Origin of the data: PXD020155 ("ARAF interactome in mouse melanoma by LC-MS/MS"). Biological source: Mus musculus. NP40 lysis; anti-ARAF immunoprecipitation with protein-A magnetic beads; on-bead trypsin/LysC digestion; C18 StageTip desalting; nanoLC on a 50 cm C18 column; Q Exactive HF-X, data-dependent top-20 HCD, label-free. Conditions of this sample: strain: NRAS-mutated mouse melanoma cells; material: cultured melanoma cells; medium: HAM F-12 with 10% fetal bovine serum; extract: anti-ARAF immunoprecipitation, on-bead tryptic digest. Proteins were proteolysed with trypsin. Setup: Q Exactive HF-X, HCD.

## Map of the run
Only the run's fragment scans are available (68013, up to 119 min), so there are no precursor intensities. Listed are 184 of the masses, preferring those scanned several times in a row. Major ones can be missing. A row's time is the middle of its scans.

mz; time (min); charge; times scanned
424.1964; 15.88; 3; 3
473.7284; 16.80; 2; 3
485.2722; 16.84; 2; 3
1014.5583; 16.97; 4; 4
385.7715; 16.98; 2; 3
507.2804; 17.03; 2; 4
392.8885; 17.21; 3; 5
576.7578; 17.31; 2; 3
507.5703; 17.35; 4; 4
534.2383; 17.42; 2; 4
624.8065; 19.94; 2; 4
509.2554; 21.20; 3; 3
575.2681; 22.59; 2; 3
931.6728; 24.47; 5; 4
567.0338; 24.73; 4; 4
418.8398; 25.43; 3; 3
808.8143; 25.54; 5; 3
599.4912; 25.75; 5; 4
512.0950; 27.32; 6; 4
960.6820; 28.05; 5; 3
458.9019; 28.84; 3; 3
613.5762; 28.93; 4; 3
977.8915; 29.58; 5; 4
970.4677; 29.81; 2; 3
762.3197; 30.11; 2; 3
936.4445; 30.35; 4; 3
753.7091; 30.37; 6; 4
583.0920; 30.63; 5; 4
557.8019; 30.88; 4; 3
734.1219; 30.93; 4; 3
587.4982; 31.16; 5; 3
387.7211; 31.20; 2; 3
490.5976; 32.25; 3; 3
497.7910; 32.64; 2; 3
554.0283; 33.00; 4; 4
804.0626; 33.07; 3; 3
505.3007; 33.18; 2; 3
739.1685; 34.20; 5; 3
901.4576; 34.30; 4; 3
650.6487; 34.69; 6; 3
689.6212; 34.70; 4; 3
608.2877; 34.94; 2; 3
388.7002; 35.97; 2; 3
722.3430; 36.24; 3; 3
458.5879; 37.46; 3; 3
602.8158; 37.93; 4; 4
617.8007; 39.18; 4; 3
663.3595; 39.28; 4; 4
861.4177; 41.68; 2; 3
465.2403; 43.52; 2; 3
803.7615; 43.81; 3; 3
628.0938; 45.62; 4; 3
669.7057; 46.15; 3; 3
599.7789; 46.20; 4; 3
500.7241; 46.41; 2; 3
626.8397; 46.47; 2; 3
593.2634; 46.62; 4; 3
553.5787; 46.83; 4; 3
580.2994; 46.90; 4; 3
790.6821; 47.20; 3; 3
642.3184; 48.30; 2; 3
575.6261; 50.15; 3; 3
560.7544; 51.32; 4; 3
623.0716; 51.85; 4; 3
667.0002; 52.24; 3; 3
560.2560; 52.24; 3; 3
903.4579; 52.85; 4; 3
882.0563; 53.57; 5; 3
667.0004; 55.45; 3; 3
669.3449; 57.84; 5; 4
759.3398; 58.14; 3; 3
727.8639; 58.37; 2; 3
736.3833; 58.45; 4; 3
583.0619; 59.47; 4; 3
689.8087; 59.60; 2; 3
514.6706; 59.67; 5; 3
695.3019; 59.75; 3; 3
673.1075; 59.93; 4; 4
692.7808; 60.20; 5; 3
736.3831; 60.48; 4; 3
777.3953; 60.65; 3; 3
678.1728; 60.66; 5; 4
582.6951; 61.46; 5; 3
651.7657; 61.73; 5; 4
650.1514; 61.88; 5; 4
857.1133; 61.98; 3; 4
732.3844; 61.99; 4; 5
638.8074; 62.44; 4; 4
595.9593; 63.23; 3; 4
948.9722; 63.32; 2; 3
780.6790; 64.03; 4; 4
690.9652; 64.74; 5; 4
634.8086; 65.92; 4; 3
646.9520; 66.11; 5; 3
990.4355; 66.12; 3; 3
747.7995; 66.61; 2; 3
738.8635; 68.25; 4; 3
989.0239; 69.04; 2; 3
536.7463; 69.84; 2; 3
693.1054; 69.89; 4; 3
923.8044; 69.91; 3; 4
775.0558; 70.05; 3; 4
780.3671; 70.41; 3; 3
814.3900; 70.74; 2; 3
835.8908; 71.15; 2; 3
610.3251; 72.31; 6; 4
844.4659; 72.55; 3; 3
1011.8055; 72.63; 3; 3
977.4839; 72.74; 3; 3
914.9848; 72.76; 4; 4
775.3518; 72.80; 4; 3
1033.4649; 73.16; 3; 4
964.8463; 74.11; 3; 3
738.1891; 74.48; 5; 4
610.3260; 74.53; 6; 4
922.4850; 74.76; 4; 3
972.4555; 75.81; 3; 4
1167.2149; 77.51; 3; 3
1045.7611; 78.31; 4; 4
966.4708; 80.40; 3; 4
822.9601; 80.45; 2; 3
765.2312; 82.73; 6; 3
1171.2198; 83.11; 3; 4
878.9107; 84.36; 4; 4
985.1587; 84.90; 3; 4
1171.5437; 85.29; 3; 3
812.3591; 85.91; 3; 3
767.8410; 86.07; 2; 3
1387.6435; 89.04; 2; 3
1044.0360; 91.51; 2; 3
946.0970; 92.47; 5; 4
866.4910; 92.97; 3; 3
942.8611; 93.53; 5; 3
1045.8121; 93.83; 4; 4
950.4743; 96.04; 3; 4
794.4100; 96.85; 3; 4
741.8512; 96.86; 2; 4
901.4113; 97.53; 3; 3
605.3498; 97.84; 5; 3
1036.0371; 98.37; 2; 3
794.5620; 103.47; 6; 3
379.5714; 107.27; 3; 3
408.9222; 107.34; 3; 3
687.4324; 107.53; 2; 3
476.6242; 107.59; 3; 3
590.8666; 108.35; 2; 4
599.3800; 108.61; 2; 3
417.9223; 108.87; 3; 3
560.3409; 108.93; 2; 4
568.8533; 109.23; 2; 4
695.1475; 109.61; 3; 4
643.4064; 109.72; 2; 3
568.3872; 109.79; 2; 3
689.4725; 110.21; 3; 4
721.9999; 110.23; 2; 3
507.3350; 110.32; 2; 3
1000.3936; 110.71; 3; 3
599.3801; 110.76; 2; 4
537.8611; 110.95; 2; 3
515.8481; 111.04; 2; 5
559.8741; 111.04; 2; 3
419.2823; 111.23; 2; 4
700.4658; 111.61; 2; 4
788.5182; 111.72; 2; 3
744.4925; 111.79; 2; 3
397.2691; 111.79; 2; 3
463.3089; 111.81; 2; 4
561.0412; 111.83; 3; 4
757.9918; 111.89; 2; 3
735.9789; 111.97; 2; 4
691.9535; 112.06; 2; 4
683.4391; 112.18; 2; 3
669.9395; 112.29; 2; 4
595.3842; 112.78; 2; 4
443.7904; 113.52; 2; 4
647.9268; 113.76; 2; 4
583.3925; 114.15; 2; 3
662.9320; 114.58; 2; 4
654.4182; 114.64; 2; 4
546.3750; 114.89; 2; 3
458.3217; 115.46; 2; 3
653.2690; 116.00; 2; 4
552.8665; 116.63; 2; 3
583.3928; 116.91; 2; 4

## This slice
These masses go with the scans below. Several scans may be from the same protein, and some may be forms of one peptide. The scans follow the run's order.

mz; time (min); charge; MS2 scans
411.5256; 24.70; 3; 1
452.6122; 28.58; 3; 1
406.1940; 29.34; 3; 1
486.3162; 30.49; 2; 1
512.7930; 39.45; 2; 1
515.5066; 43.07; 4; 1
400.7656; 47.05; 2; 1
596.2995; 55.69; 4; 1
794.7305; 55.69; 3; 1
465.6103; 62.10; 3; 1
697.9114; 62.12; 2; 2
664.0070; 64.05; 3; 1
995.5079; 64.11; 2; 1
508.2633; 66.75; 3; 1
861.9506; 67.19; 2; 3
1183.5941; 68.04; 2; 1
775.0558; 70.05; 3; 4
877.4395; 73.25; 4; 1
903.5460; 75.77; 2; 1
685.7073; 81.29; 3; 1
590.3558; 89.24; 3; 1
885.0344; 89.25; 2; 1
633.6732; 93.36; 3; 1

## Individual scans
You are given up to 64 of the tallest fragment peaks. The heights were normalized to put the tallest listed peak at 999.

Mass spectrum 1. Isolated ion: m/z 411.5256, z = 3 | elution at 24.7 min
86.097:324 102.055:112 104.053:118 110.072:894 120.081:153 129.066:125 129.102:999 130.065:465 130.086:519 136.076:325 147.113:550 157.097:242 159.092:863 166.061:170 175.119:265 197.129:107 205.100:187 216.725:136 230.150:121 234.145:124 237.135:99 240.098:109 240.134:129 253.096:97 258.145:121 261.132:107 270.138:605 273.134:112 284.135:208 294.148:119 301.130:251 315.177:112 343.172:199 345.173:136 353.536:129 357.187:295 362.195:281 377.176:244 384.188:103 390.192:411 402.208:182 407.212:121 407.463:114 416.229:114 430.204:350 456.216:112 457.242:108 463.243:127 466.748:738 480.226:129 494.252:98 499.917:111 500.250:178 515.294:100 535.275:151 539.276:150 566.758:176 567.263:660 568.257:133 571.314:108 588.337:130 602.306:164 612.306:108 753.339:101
Fragment assignments: imm E 102.06; imm M 104.05; imm H 110.07; y1-H2O 129.10; y1-NH3 130.09; y1 147.11; imm W 159.09; y2-CH4SO 230.15; b5²⁺ 284.14; y2 294.15; a3 315.18; b3 343.17; b6²⁺ 377.18; precursor-CH4SO³⁺ 390.19; a4 402.21; y3-CH4SO 416.23; b4 430.20; y3 480.23; b5 567.26; y4-CH4SO 602.31; b6 753.34
ID: RGESHWWM(+15.99)K [99%]

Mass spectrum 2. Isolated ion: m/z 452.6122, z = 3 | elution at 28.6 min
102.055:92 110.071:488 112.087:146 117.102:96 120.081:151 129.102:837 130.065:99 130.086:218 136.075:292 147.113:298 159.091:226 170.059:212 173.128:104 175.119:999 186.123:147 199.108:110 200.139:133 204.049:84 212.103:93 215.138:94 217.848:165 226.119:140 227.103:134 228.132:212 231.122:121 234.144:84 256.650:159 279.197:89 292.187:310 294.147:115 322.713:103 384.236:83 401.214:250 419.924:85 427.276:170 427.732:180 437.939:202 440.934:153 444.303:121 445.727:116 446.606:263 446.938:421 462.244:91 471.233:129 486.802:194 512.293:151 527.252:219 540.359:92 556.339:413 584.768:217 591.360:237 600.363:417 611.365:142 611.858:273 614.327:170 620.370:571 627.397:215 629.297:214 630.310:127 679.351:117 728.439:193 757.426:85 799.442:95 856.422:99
Fragment assignments: imm R-NH3 112.09; y1 175.12; a2 200.14; b2 228.13; b4²⁺ 256.65; y4²⁺ 279.20; y5²⁺ 322.71; b3 384.24; y3-NH3 427.28; y3 444.30; precursor-H2O³⁺ 446.61; precursor-NH3³⁺ 446.94; y8²⁺ 486.80; b4 512.29; y4-NH3 540.36; y9-NH3²⁺ 556.34; b10²⁺ 591.36; b5 611.37; y10-NH3²⁺ 620.37; y5-NH3 627.40; y6-NH3 728.44; b7 799.44
ID: VQRQVTSLLRR [99%]

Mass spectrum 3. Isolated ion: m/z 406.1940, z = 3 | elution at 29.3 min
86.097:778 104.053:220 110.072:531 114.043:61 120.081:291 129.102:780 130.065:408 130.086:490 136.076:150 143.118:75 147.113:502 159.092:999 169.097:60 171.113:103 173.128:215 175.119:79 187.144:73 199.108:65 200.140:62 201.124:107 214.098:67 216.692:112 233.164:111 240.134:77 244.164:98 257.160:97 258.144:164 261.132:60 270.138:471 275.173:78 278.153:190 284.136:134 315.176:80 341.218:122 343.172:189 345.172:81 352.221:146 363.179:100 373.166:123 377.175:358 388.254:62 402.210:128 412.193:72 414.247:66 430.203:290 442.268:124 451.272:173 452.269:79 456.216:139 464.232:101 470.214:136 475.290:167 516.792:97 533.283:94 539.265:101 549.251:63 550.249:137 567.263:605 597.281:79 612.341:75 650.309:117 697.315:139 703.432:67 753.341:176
Against scan 1, this peptide measures about 15.99 Da lighter. The peaks in common include that scan's b3, b4, b5, b5²⁺, b6, b6²⁺ and y1. Moved by the same mass: that scan's y2 to 278.15, y3 to 464.23.
Fragment assignments: imm M 104.05; imm H 110.07; y1-H2O 129.10; y1-NH3 130.09; y1 147.11; imm W 159.09; y2 278.15; b5²⁺ 284.14; a3 315.18; b3 343.17; internal-WW-CO 345.17; internal-WW 373.17; b6²⁺ 377.18; a4 402.21; b4-H2O 412.19; b4 430.20; y3 464.23; b7²⁺ 470.21; a5 539.27; b5-H2O 549.25; b5 567.26; y4 650.31; b6 753.34
ID: RGESHWWMK [99%]

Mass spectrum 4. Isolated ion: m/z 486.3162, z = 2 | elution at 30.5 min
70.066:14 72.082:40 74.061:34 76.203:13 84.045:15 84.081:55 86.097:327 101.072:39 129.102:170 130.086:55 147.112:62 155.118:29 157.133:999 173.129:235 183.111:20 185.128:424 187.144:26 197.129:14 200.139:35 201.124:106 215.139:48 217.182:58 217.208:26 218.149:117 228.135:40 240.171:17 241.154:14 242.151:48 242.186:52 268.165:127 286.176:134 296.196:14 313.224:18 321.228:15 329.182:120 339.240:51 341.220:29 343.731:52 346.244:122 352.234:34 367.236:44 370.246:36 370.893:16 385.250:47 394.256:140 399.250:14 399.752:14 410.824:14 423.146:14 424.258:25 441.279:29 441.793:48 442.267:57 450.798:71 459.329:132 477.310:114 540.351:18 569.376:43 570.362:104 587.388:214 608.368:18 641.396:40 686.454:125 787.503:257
Fragment assignments: imm V 72.08; imm T 74.06; imm Q-NH3 84.05; imm K-NH3 84.08; imm L/I 86.10; imm Q 101.07; y1-H2O 129.10; y1-NH3 130.09; y1 147.11; a2 157.13; b2 185.13; internal-LT-CO 187.14; internal-LT-H2O 197.13; y2-H2O 200.14; y2-NH3 201.12; internal-LT 215.14; y2 218.15; internal-VQ 228.14; internal-QL 242.15; internal-LK 242.19; b3-H2O 268.17; b3 286.18; internal-LKA 313.22; internal-TVQ 329.18; internal-VQL 341.22; y6²⁺ 343.73; y3 346.24; b4-H2O 367.24; internal-QLK 370.25; y7²⁺ 394.26; internal-QLKA 441.28; y8-H2O²⁺ 441.79; internal-LTVQ 442.27; y8²⁺ 450.80; y4 459.33; precursor-H2O²⁺ 477.31; y5-NH3 570.36; y5 587.39; y6 686.45; y7 787.50
ID: ALTVQLKAK [99%]

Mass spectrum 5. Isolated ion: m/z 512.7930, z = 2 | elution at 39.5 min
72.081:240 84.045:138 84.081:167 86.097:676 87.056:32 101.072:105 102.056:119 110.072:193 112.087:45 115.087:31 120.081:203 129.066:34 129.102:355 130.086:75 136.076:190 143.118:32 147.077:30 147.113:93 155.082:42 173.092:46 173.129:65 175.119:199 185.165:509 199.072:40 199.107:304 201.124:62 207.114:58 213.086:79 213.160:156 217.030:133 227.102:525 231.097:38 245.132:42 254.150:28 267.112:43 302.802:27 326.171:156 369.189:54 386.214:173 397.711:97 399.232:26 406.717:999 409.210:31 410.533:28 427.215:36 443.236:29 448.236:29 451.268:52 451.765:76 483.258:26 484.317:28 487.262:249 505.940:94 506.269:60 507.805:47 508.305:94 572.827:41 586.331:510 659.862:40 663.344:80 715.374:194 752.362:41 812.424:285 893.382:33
Fragment assignments: imm V 72.08; imm E-H2O 84.05; imm L/I 86.10; imm N 87.06; imm E 102.06; imm R-NH3 112.09; internal-VT-CO 173.13; y1 175.12; a2 185.17; internal-TP 199.11; internal-VT 201.12; b2 213.16; internal-PE 227.10; internal-PEV 326.17; y3-NH3 369.19; y3 386.21; y7-H2O²⁺ 397.71; y7²⁺ 406.72; internal-PEVT 427.22; y4 487.26; y5 586.33; y6 715.37; y7 812.42
ID: VLPEVTPNR [99%]

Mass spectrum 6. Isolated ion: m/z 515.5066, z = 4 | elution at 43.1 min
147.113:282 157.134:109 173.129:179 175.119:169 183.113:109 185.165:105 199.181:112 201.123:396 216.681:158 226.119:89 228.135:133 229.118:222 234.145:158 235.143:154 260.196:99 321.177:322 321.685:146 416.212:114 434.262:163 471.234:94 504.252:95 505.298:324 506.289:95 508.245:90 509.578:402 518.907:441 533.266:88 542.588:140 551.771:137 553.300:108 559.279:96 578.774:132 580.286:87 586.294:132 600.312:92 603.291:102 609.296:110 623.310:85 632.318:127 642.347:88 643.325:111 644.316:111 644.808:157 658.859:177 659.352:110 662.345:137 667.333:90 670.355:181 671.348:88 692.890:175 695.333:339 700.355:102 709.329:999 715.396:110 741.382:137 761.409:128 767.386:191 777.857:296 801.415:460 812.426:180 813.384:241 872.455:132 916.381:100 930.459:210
Fragment assignments: y1 147.11; y2 234.15; y3 321.18; y6²⁺ 321.69; y4 434.26; y5 505.30; b12³⁺ 518.91; b13³⁺ 542.59; b9²⁺ 551.77; b14³⁺ 580.29; y15³⁺ 600.31; b15³⁺ 609.30; y16³⁺ 643.33; b10²⁺ 644.81; b11²⁺ 709.33; b12²⁺ 777.86; b13²⁺ 813.38
ID: MEATRVREEWEHAISSK [99%]

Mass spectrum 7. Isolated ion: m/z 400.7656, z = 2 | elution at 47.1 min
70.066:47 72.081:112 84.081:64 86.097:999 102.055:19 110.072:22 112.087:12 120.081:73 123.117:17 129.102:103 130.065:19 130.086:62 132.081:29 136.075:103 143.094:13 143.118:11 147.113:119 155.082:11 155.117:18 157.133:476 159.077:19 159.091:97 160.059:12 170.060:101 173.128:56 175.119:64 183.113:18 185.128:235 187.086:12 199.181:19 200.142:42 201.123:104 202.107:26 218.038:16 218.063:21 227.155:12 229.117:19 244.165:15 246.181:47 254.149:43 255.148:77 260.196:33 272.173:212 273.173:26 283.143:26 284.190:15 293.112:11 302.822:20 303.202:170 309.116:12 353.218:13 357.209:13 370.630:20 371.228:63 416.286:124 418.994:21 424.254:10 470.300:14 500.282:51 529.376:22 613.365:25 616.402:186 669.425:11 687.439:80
Fragment assignments: imm V 72.08; imm K-NH3 84.08; imm L/I 86.10; y1-H2O 129.10; y1-NH3 130.09; y1 147.11; a2 157.13; internal-AS 159.08; internal-SI-CO 173.13; internal-SI-H2O 183.11; b2 185.13; internal-SI 201.12; a3 244.17; y2 246.18; b3-H2O 254.15; y3 303.20; internal-SIIG 371.23; y4 416.29; y6 616.40; y7-H2O 669.43; y7 687.44
ID: LASIIGVK [99%]

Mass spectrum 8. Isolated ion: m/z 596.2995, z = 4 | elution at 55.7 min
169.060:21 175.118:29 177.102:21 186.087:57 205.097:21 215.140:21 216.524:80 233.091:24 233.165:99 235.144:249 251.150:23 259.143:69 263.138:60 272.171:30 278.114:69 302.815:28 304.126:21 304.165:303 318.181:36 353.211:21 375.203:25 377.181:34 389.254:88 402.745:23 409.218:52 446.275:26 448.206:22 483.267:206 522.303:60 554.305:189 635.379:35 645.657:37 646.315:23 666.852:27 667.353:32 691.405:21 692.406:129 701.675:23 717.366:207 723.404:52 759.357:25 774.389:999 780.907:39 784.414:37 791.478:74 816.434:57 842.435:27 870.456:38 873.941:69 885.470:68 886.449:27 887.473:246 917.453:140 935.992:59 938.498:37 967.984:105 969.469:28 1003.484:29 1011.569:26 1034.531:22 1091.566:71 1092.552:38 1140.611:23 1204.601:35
Fragment assignments: y1 175.12; a2 235.14; b2 263.14; b3 377.18; y3 409.22; y4 522.30; y5 635.38; y17³⁺ 645.66; y11²⁺ 666.85; y11²⁺ M+1 667.35; y6 692.41; y12²⁺ 723.40; y13²⁺ 780.91; y7 791.48; y14²⁺ 816.43; y15²⁺ 873.94; y16²⁺ 917.45; y8 938.50; y17²⁺ 967.98; y18²⁺ 1003.48; y9-CH4SO 1011.57; y10-CH4SO 1140.61; y10 1204.60
ID: VYNATSDADLKEHM(+15.99)VGIIFSR [99%]
Probable co-eluting peptide: VGFIGYAPNPR (2+), giving y2 272.17; b3 304.17; y4 483.27; y5 554.31; y6 717.37; y7 774.39; y8 887.47; y9 1034.53; y10 1091.57

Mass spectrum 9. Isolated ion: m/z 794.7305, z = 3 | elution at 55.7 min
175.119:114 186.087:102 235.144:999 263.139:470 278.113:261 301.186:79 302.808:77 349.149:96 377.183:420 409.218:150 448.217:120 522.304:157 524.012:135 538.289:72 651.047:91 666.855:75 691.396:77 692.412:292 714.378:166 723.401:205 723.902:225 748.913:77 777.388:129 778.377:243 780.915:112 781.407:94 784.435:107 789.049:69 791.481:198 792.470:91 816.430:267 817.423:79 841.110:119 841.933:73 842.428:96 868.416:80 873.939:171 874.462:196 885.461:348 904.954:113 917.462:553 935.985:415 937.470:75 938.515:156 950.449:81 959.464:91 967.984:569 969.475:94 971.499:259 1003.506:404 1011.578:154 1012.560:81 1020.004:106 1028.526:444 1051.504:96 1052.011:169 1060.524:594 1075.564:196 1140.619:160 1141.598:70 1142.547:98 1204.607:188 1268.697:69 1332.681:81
Same neutral mass as scan 8, in a different charge state and at about the same time. The peaks in common include that scan's y11²⁺, y12²⁺, y13²⁺, y14²⁺, y15²⁺, y16²⁺, y17²⁺ and y18²⁺.
Fragment assignments: y1 175.12; internal-NA 186.09; a2 235.14; b2 263.14; internal-YN 278.11; internal-YNA 349.15; b3 377.18; y3 409.22; b4 448.22; y4 522.30; y9²⁺ 538.29; y11²⁺ 666.86; y12-CH4SO²⁺ 691.40; y6 692.41; y12²⁺ 723.40; y12²⁺ M+1 723.90; y13-CH4SO²⁺ 748.91; y13²⁺ 780.92; y14-CH4SO²⁺ 784.44; precursor-NH3³⁺ 789.05; y7 791.48; y14²⁺ 816.43; y15²⁺ 873.94; y16-CH4SO²⁺ 885.46; y16²⁺ 917.46; y17-CH4SO²⁺ 935.99; y8 938.52; y17-NH3²⁺ 959.46; y17²⁺ 967.98; y18-CH4SO²⁺ 971.50; y18²⁺ 1003.51; y9-CH4SO 1011.58; y19-CH4SO²⁺ 1028.53; y19-H2O²⁺ 1051.50; b19-H2O²⁺ 1052.01; y19²⁺ 1060.52; y9 1075.56; y10-CH4SO 1140.62; y10 1204.61
ID: VYNATSDADLKEHM(+15.99)VGIIFSR [99%]

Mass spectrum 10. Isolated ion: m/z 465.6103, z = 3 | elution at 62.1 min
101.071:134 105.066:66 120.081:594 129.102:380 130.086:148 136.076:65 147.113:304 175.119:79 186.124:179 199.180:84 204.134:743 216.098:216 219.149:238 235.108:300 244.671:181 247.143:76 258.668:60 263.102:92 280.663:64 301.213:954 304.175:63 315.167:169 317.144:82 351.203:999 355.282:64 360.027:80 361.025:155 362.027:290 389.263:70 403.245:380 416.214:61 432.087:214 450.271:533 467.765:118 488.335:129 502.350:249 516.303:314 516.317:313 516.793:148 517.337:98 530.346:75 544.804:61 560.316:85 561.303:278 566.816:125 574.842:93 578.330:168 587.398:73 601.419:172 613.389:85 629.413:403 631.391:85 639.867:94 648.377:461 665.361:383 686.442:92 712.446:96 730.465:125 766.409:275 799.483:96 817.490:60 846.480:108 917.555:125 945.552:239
Fragment assignments: imm Q 101.07; imm F 120.08; y1-H2O 129.10; y1-NH3 130.09; y1 147.11; y2-H2O 186.12; y2 204.13; internal-SQ 216.10; a2 219.15; b2 247.14; b4²⁺ 258.67; internal-FR 304.18; internal-SQV 315.17; internal-TSQ 317.14; y3 351.20; b3 403.25; internal-TSQV 416.21; y4 450.27; internal-FRLI 530.35; y5-NH3 561.30; y10²⁺ 574.84; y5 578.33; a5 601.42; b5 629.41; y11-NH3²⁺ 639.87; y11²⁺ 648.38; y6 665.36; b6-H2O 712.45; b6 730.47; y7 766.41; b7-H2O 799.48; b7 817.49; a8 917.56; b8 945.55
ID: VFRLITSQVFGK [99%]

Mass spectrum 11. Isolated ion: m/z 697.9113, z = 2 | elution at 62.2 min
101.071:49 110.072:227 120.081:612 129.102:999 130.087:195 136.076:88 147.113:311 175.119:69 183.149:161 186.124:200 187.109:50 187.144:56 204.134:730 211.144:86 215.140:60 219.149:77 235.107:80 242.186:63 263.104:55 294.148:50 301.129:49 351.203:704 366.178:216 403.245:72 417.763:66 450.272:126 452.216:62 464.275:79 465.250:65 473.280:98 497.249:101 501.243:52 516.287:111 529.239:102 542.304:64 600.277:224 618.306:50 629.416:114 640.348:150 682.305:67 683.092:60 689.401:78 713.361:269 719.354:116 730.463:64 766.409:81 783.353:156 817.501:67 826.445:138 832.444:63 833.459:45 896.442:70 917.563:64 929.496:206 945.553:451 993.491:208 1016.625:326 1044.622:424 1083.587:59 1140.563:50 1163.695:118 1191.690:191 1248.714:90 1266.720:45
The same neutral mass as scan 10, in a different charge state and at about the same time. The peaks in common include that scan's b6, b7, b8, y1, y2, y3, y4 and y7.
Fragment assignments: imm Q 101.07; imm F 120.08; y1-H2O 129.10; y1-NH3 130.09; y1 147.11; y2-H2O 186.12; y2-NH3 187.11; internal-IT-CO 187.14; y2 204.13; internal-IT 215.14; a2 219.15; y3 351.20; b3 403.25; y4 450.27; b8-H2O²⁺ 464.28; b8²⁺ 473.28; b5 629.42; precursor-NH3²⁺ 689.40; b6 730.46; y7 766.41; b7 817.50; a8 917.56; b8 945.55; a9 1016.63; b9 1044.62; a10 1163.70; b10 1191.69; b11 1248.71
ID: VFRLITSQVFGK [99%]

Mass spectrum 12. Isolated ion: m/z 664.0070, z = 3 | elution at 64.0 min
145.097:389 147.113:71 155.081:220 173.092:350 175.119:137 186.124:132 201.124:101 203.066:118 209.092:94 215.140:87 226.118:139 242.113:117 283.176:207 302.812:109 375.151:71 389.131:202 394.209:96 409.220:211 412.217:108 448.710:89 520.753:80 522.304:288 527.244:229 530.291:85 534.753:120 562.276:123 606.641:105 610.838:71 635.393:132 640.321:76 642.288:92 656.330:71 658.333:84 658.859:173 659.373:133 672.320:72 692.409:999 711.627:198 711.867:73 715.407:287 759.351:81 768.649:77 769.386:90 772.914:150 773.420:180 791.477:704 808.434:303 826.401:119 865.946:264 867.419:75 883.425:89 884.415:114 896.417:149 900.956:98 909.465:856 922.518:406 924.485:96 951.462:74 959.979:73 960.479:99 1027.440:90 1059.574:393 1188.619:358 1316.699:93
Relative to scan 8, this peptide measures about 392.17 Da lighter. The peaks in common include that scan's y1, y3, y4, y5, y6 and y7.
Fragment assignments: a2 145.10; b2-H2O 155.08; b2 173.09; y1 175.12; internal-SD 203.07; b3-H2O 242.11; b4 375.15; internal-SDAD 389.13; y3 409.22; y4 522.30; y9²⁺ 530.29; b10²⁺ 534.75; y16³⁺ 606.64; y5 635.39; precursor-NH3³⁺ 658.33; y11²⁺ 658.86; y6 692.41; y12²⁺ 715.41; y13²⁺ 772.91; y13²⁺ M+1 773.42; y7 791.48; y14²⁺ 808.43; y15²⁺ 865.95; y16-NH3²⁺ 900.96; y16²⁺ 909.47; y8 922.52; y17²⁺ 959.98; y17²⁺ M+1 960.48; y9 1059.57; y10 1188.62
ID: ATSDADLKEHMVGIIFSR [99%]

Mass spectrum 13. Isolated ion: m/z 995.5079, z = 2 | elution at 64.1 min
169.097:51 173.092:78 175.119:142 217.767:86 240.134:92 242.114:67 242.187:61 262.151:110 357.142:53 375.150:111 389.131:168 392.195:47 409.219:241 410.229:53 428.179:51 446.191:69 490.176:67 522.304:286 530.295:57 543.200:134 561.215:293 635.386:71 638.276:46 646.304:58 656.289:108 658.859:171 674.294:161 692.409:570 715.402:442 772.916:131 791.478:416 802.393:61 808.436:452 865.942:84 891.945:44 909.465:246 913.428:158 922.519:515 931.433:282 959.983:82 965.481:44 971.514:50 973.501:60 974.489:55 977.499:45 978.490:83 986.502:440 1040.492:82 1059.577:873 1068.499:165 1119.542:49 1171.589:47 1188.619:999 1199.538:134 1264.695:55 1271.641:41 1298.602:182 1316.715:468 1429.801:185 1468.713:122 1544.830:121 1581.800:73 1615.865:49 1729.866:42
The same neutral mass as scan 12, in a different charge state and at about the same time. Shared peaks include scan 12's y10, y11²⁺, y12²⁺, y13²⁺, y14²⁺, y15²⁺, y16²⁺ and y17²⁺.
Fragment assignments: b2 173.09; y1 175.12; b3-H2O 242.11; internal-LK 242.19; y2 262.15; b4-H2O 357.14; b4 375.15; internal-SDAD 389.13; y3-NH3 392.20; y3 409.22; b5-H2O 428.18; b5 446.19; y4 522.30; y9²⁺ 530.30; b6-H2O 543.20; b6 561.22; y5 635.39; a7 646.30; b7-H2O 656.29; y11²⁺ 658.86; b7 674.29; y6 692.41; y12²⁺ 715.40; y13²⁺ 772.92; y7 791.48; b8 802.39; y14²⁺ 808.44; y15²⁺ 865.94; y16²⁺ 909.47; b9-H2O 913.43; y8 922.52; b9 931.43; y17²⁺ 959.98; precursor-H2O²⁺ 986.50; y9 1059.58; b10 1068.50; y10-NH3 1171.59; y10 1188.62; b11 1199.54; b12 1298.60; y11 1316.72; y12 1429.80; b14 1468.71; y13 1544.83; b15 1581.80; y14 1615.87
ID: ATSDADLKEHMVGIIFSR [99%]

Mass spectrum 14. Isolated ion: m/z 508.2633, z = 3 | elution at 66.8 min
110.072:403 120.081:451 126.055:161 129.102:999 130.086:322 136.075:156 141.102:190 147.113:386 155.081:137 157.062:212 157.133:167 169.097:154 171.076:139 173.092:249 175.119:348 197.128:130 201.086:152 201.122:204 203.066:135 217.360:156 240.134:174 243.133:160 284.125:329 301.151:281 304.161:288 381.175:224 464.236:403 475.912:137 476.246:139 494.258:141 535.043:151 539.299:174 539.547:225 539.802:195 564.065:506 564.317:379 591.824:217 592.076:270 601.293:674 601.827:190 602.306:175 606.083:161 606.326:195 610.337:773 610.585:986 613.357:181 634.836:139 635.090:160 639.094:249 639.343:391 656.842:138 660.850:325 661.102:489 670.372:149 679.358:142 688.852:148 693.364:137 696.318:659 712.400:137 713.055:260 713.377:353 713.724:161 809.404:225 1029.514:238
Fragment assignments: imm H 110.07; y1-H2O 129.10; y1-NH3 130.09; y1 147.11; internal-PAD 284.13; y5²⁺ 301.15; b4 381.18; y4 464.24; y13³⁺ 475.91; b5-H2O 476.25; b5 494.26; y5 601.29; b7 696.32; y13²⁺ 713.38; b8 809.40; y9 1029.51
ID: PPADISDIIHSTEK [99%]

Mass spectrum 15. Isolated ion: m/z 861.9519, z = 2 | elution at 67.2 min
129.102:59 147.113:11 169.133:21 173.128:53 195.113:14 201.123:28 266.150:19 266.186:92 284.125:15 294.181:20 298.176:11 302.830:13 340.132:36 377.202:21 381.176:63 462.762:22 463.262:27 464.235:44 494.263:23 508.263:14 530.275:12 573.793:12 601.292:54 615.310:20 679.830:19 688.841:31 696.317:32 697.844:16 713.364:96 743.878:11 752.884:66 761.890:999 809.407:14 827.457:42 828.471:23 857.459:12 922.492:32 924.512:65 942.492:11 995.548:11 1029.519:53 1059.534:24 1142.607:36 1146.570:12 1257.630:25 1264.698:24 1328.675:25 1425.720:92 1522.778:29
Compared with scan 14, this peptide measures about 200.12 Da heavier. Shared peaks include that scan's y1, y4, y5, y9 and y13²⁺.
Fragment assignments: y1-H2O 129.10; y1 147.11; a2 173.13; internal-PP 195.11; b2 201.12; internal-PPA 266.15; internal-PAD 284.13; b3 298.18; y3 377.20; internal-PPAD 381.18; y4 464.24; internal-PPADI 494.26; y5 601.29; y13²⁺ 713.36; y14-H2O²⁺ 752.88; y14²⁺ 761.89; y7 827.46; y8 942.49; y9 1029.52; y10 1142.61; y11 1257.63; y12 1328.68; y13 1425.72; y14 1522.78
ID: SLPPADISDIIHSTEK [99%]

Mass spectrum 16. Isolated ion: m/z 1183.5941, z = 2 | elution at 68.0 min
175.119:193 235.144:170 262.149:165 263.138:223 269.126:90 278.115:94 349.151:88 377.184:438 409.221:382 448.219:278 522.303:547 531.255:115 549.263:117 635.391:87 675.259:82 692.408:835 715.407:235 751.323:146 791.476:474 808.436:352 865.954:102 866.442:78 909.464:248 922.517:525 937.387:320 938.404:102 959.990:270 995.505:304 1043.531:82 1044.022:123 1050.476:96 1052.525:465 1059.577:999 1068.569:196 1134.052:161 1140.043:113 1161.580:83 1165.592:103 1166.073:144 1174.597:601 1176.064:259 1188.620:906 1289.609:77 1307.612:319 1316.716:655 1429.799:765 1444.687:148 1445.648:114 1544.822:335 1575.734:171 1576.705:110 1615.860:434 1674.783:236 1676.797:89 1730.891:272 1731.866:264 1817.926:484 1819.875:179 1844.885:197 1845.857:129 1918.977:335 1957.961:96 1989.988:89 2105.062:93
Relative to scan 8, this peptide measures about 16.00 Da lighter. Shared peaks include that scan's b2, b3, y1, y3, y4, y5, y6 and y7. Shifted by that mass, divided by the ion's charge: that scan's y8 to 922.52, y10 to 1188.62, y12²⁺ to 715.41, y14²⁺ to 808.44, y15²⁺ to 865.95.
Fragment assignments: y1 175.12; a2 235.14; y2 262.15; b2 263.14; internal-YN 278.12; internal-YNA 349.15; b3 377.18; y3 409.22; b4 448.22; y4 522.30; b5-H2O 531.26; b5 549.26; y5 635.39; y6 692.41; y12²⁺ 715.41; b7 751.32; y7 791.48; y14²⁺ 808.44; y15²⁺ 865.95; y16²⁺ 909.46; y8 922.52; b9 937.39; y17²⁺ 959.99; y18²⁺ 995.51; y19-H2O²⁺ 1043.53; b19-H2O²⁺ 1044.02; b10 1050.48; y19²⁺ 1052.53; y9 1059.58; y20²⁺ 1134.05; precursor-H2O²⁺ 1174.60; y10 1188.62; b12-H2O 1289.61; b12 1307.61; y11 1316.72; y12 1429.80; b13 1444.69; y13 1544.82; y14 1615.86; b15 1674.78; y15 1730.89; y16 1817.93; b17 1844.89; y17 1918.98; b18 1957.96; y18 1989.99; b19 2105.06
ID: VYNATSDADLKEHMVGIIFSR [99%]

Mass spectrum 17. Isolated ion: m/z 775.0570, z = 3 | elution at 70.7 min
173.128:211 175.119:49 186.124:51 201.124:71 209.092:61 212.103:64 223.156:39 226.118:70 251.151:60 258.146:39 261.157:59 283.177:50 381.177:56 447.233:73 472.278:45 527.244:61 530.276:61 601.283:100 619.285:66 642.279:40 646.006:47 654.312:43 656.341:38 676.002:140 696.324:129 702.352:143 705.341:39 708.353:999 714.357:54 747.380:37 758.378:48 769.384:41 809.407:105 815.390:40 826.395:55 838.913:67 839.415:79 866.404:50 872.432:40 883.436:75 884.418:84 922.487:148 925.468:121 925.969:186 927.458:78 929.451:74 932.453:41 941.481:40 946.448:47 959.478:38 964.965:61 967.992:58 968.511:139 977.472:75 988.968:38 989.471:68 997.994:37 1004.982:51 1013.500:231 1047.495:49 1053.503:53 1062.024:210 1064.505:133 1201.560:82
Relative to scan 15, this peptide measures about 600.26 Da heavier. The peaks in common include scan 15's b2. Moved by the same mass, divided by the ion's charge: scan 15's y1 to 747.38 (y6 here), y3 to 977.47 (y8 here), y4 to 1064.51 (y9 here), y5 to 1201.56 (y10 here), y13²⁺ to 1013.50 (y18²⁺ here).
Fragment assignments: a2 173.13; b2 201.12; y2 261.16; internal-PPAD 381.18; y3 447.23; y10²⁺ 601.28; y5 619.29; y18³⁺ 676.00; y19³⁺ 708.35; y12²⁺ 714.36; y6 747.38; precursor-NH3³⁺ 769.38; y14²⁺ 815.39; y16²⁺ 929.45; y17²⁺ 964.97; y8 977.47; y18-NH3²⁺ 1004.98; y18²⁺ 1013.50; y19-NH3²⁺ 1053.50; y19²⁺ 1062.02; y9 1064.51; y10 1201.56
ID: SLPPADISDIIHSTEKGDWNK [99%]

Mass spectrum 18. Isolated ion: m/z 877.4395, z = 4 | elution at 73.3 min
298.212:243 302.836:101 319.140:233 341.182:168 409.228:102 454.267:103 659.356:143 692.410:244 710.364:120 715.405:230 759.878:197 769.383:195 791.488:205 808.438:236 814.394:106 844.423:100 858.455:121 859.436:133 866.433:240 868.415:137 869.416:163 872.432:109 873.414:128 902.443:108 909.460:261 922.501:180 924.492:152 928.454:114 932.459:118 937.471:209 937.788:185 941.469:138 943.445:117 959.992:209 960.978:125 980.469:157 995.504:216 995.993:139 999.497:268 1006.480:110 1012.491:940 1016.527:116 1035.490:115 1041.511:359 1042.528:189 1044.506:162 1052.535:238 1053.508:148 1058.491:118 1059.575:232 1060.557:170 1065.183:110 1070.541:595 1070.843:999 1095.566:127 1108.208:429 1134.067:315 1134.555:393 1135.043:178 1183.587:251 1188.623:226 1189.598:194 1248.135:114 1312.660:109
Relative to scan 16, this peptide measures about 1140.56 Da heavier. Shared peaks include that scan's y10, y12²⁺, y14²⁺, y16²⁺, y17²⁺, y18²⁺, y19²⁺ and y20²⁺.
Fragment assignments: b3 298.21; b5-H2O 454.27; y6 692.41; y12²⁺ 715.41; y7 791.49; y14²⁺ 808.44; b9-H2O 866.43; y16²⁺ 909.46; y8 922.50; y17²⁺ 959.99; y18²⁺ 995.50; y27³⁺ 1012.49; y28³⁺ 1041.51; y19²⁺ 1052.54; y9 1059.58; y30³⁺ 1108.21; y20²⁺ 1134.07; y21²⁺ 1183.59; y10 1188.62
ID: ALLSSPEGEEKVYNATSDADLKEHMVGIIFSR [99%]

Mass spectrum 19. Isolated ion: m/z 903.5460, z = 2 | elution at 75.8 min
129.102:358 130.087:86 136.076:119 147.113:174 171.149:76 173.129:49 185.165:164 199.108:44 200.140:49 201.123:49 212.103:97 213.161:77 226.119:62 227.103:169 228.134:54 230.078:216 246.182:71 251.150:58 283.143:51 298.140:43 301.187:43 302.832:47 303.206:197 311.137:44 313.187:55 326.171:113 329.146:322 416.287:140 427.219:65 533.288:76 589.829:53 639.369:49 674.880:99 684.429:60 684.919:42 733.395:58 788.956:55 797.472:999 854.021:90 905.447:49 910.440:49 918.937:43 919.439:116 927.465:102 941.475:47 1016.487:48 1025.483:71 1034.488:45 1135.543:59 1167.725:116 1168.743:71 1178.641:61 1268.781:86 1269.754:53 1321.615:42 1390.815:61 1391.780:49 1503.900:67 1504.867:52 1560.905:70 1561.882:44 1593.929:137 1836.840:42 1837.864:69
Compared with scan 5, this peptide measures about 781.51 Da heavier. The peaks in common include scan 5's b2. Moved by the same mass, divided by the ion's charge: that scan's y3 to 1167.73 (y11 here), y4 to 1268.78 (y12 here), y7 to 1593.93 (y15 here), y7²⁺ to 797.47 (y15²⁺ here).
Fragment assignments: y1-H2O 129.10; y1-NH3 130.09; y1 147.11; internal-VT-CO 173.13; a2 185.17; internal-TP 199.11; internal-VT 201.12; internal-PN 212.10; b2 213.16; internal-PE 227.10; y2 246.18; y3 303.21; internal-PEV 326.17; y4 416.29; internal-PEVT 427.22; b6 639.37; y13²⁺ 684.43; y15-NH3²⁺ 788.96; y15²⁺ 797.47; y16²⁺ 854.02; y11 1167.73; y12 1268.78; b13 1390.82; b14 1503.90; b15 1560.91; y15 1593.93
ID: VLPEVTPNRLASIIGVK [99%]

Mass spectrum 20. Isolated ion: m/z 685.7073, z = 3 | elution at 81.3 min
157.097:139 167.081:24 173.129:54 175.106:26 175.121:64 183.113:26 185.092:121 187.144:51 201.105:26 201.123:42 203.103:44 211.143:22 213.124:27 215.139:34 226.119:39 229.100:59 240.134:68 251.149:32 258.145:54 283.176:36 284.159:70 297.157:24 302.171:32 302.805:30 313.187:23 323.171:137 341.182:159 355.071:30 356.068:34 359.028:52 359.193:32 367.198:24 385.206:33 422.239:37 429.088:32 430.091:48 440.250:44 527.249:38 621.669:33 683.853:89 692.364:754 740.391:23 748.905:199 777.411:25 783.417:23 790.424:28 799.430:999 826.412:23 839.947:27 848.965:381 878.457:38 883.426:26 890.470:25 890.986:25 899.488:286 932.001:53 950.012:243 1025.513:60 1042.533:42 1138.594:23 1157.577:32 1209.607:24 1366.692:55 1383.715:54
Fragment assignments: b2 157.10; internal-VT-CO 173.13; internal-TT-CO 175.11; y1 175.12; internal-VT-H2O 183.11; internal-TT-H2O 185.09; internal-TL-CO 187.14; internal-PM-CO 201.11; internal-VT 201.12; internal-TT 203.10; internal-LP 211.14; internal-TL 215.14; internal-PM 229.10; b3-H2O 240.13; b3 258.15; internal-VTT-H2O 284.16; internal-VTT 302.17; b4-H2O 341.18; b4 359.19; b5-H2O 440.25; y11-NH3²⁺ 683.85; y11²⁺ 692.36; y12-NH3²⁺ 740.39; y12²⁺ 748.91; y13-H2O²⁺ 790.42; y13²⁺ 799.43; y14²⁺ 848.97; y15²⁺ 899.49; b17-H2O²⁺ 932.00; y16²⁺ 950.01; y8-NH3 1025.51; y9-NH3 1138.59; y11-NH3 1366.69; y11 1383.72
ID: GVTTVTLPMIFNSSYLRR [90%]

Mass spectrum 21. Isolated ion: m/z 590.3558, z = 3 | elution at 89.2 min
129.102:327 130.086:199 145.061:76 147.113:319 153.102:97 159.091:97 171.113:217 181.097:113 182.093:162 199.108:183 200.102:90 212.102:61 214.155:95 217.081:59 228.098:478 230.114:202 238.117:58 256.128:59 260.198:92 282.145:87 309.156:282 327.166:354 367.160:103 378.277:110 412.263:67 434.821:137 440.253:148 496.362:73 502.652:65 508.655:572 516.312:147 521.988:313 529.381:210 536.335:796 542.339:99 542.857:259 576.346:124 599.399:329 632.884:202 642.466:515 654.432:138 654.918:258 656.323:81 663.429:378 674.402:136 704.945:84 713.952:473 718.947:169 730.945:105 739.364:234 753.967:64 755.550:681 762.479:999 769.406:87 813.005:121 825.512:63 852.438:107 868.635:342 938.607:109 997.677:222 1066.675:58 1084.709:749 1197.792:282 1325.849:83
Fragment assignments: y1-H2O 129.10; y1-NH3 130.09; b2 145.06; y1 147.11; internal-TP-CO 171.11; internal-TP-H2O 181.10; internal-TP 199.11; internal-TQ-H2O 212.10; internal-SE 217.08; b3-H2O 228.10; internal-TQ 230.11; y2 260.20; internal-PTQ-H2O 309.16; internal-PTQ 327.17; y6²⁺ 378.28; y7²⁺ 434.82; internal-PTQI 440.25; internal-IIIR 496.36; y13³⁺ 508.66; y4 529.38; y14³⁺ 542.34; y9²⁺ 542.86; y10²⁺ 599.40; y5 642.47; y11-NH3²⁺ 654.92; internal-PTQISE 656.32; y11²⁺ 663.43; y12-H2O²⁺ 704.95; y12²⁺ 713.95; y13-NH3²⁺ 753.97; y6 755.55; y13²⁺ 762.48; y14²⁺ 813.01; y7 868.64; y8 997.68; y9 1084.71; y10 1197.79; y11 1325.85
ID: GSTPTQISEIIIRLIK [99%]

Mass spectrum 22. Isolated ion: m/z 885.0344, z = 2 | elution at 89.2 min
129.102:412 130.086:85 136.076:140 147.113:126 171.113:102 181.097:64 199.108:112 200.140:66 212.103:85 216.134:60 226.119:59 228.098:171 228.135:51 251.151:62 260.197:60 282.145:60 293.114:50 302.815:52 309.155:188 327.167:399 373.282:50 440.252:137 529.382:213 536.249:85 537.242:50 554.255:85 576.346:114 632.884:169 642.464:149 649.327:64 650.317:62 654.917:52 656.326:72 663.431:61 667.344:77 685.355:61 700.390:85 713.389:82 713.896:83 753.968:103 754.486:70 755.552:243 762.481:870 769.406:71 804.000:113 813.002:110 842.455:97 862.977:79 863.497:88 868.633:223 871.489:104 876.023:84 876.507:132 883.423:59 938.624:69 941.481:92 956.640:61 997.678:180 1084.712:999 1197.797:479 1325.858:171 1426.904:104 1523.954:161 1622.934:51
The same neutral mass as scan 21, at another charge and at about the same time. The peaks in common include scan 21's y7, y8, y9, y10, y11, y11²⁺, y13²⁺ and y14²⁺.
Fragment assignments: y1-H2O 129.10; y1-NH3 130.09; y1 147.11; internal-TP-CO 171.11; internal-TP-H2O 181.10; internal-TP 199.11; b3-H2O 228.10; y2 260.20; internal-PTQ-H2O 309.16; internal-PTQ 327.17; y3 373.28; internal-PTQI 440.25; y4 529.38; b6-H2O 554.26; y5 642.46; y11-NH3²⁺ 654.92; internal-PTQISE 656.33; y11²⁺ 663.43; b7-H2O 667.34; b7 685.36; y13-NH3²⁺ 753.97; y6 755.55; y13²⁺ 762.48; y14-H2O²⁺ 804.00; y14²⁺ 813.00; y7 868.63; precursor-H2O²⁺ 876.02; b9-H2O 883.42; y8 997.68; y9 1084.71; y10 1197.80; y11 1325.86; y12 1426.90; y13 1523.95; b15 1622.93
ID: GSTPTQISEIIIRLIK [99%]

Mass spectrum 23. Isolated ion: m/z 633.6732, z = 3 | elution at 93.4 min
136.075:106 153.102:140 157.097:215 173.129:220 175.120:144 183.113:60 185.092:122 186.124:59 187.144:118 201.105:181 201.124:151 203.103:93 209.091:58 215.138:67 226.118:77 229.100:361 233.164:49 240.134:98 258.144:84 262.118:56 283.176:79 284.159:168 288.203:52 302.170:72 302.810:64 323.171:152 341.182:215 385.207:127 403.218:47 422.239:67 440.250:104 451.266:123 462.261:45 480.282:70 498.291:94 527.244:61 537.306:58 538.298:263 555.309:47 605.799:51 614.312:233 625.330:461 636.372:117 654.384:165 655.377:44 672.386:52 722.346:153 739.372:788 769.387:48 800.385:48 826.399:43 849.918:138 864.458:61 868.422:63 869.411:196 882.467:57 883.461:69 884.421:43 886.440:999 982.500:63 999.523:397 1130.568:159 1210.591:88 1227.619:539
Relative to scan 20, the neutral mass is about 156.10 Da lighter. Shared peaks include that scan's b2, b3 and y1. Moved by the same mass, divided by the ion's charge: that scan's y11 to 1227.62 (y10 here), y11²⁺ to 614.31 (y10²⁺ here).
Fragment assignments: imm Y 136.08; b2 157.10; internal-VT-CO 173.13; y1 175.12; internal-VT-H2O 183.11; internal-TT-H2O 185.09; internal-TL-CO 187.14; internal-PM-CO 201.11; internal-VT 201.12; internal-TT 203.10; internal-TL 215.14; internal-PM 229.10; b3-H2O 240.13; b3 258.14; internal-FN 262.12; internal-VTT-H2O 284.16; y2 288.20; internal-VTT 302.17; b4-H2O 341.18; internal-TTVT 403.22; b5-H2O 440.25; y3 451.27; y4 538.30; y10-NH3²⁺ 605.80; y10²⁺ 614.31; y5 625.33; b7-H2O 654.38; b7 672.39; y6-NH3 722.35; y6 739.37; y7-H2O 868.42; y7-NH3 869.41; b9-H2O 882.47; y7 886.44; y8-NH3 982.50; y8 999.52; y9 1130.57; y10-NH3 1210.59; y10 1227.62
ID: GVTTVTLPMIFNSSYLR [99%]

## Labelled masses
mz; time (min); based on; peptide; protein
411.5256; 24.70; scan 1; RGESHWWM(+15.99)K; Mycbp2
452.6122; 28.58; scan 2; VQRQVTSLLRR; Mycbp2
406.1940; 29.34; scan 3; RGESHWWMK; Mycbp2
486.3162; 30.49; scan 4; ALTVQLKAK; Mycbp2
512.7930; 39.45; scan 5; VLPEVTPNR; Mycbp2
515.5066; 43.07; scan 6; MEATRVREEWEHAISSK; Mycbp2
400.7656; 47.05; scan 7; LASIIGVK; Mycbp2
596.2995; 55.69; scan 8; VYNATSDADLKEHM(+15.99)VGIIFSR; Mycbp2
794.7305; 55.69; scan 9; VYNATSDADLKEHM(+15.99)VGIIFSR; Mycbp2
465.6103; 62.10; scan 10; VFRLITSQVFGK; Mycbp2
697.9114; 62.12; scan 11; VFRLITSQVFGK; Mycbp2
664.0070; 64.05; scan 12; ATSDADLKEHMVGIIFSR; Mycbp2
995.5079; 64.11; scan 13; ATSDADLKEHMVGIIFSR; Mycbp2
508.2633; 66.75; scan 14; PPADISDIIHSTEK; Mycbp2
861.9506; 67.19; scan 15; SLPPADISDIIHSTEK; Mycbp2
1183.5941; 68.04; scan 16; VYNATSDADLKEHMVGIIFSR; Mycbp2
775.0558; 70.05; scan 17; SLPPADISDIIHSTEKGDWNK; Mycbp2
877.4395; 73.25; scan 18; ALLSSPEGEEKVYNATSDADLKEHMVGIIFSR; Mycbp2
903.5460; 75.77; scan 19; VLPEVTPNRLASIIGVK; Mycbp2
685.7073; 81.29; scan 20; GVTTVTLPMIFNSSYLRR; Mycbp2
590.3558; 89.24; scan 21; GSTPTQISEIIIRLIK; Mycbp2
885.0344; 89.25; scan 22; GSTPTQISEIIIRLIK; Mycbp2
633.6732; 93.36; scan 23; GVTTVTLPMIFNSSYLR; Mycbp2

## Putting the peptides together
- Scans 1, 2, 3, 4, 5, 6, 7, 8, 9, 10, 11, 12, 13, 14, 15, 16, 17, 18, 19, 20, 21, 22 and 23: 17 peptides of E3 ubiquitin-protein ligase MYCBP2 (Mycbp2, Q7TPH6). These scans cover residues 3972-3983, 3999-4030, 4050-4066, 4125-4173, 4187-4195 and 4210-4251 of its 4749 residues.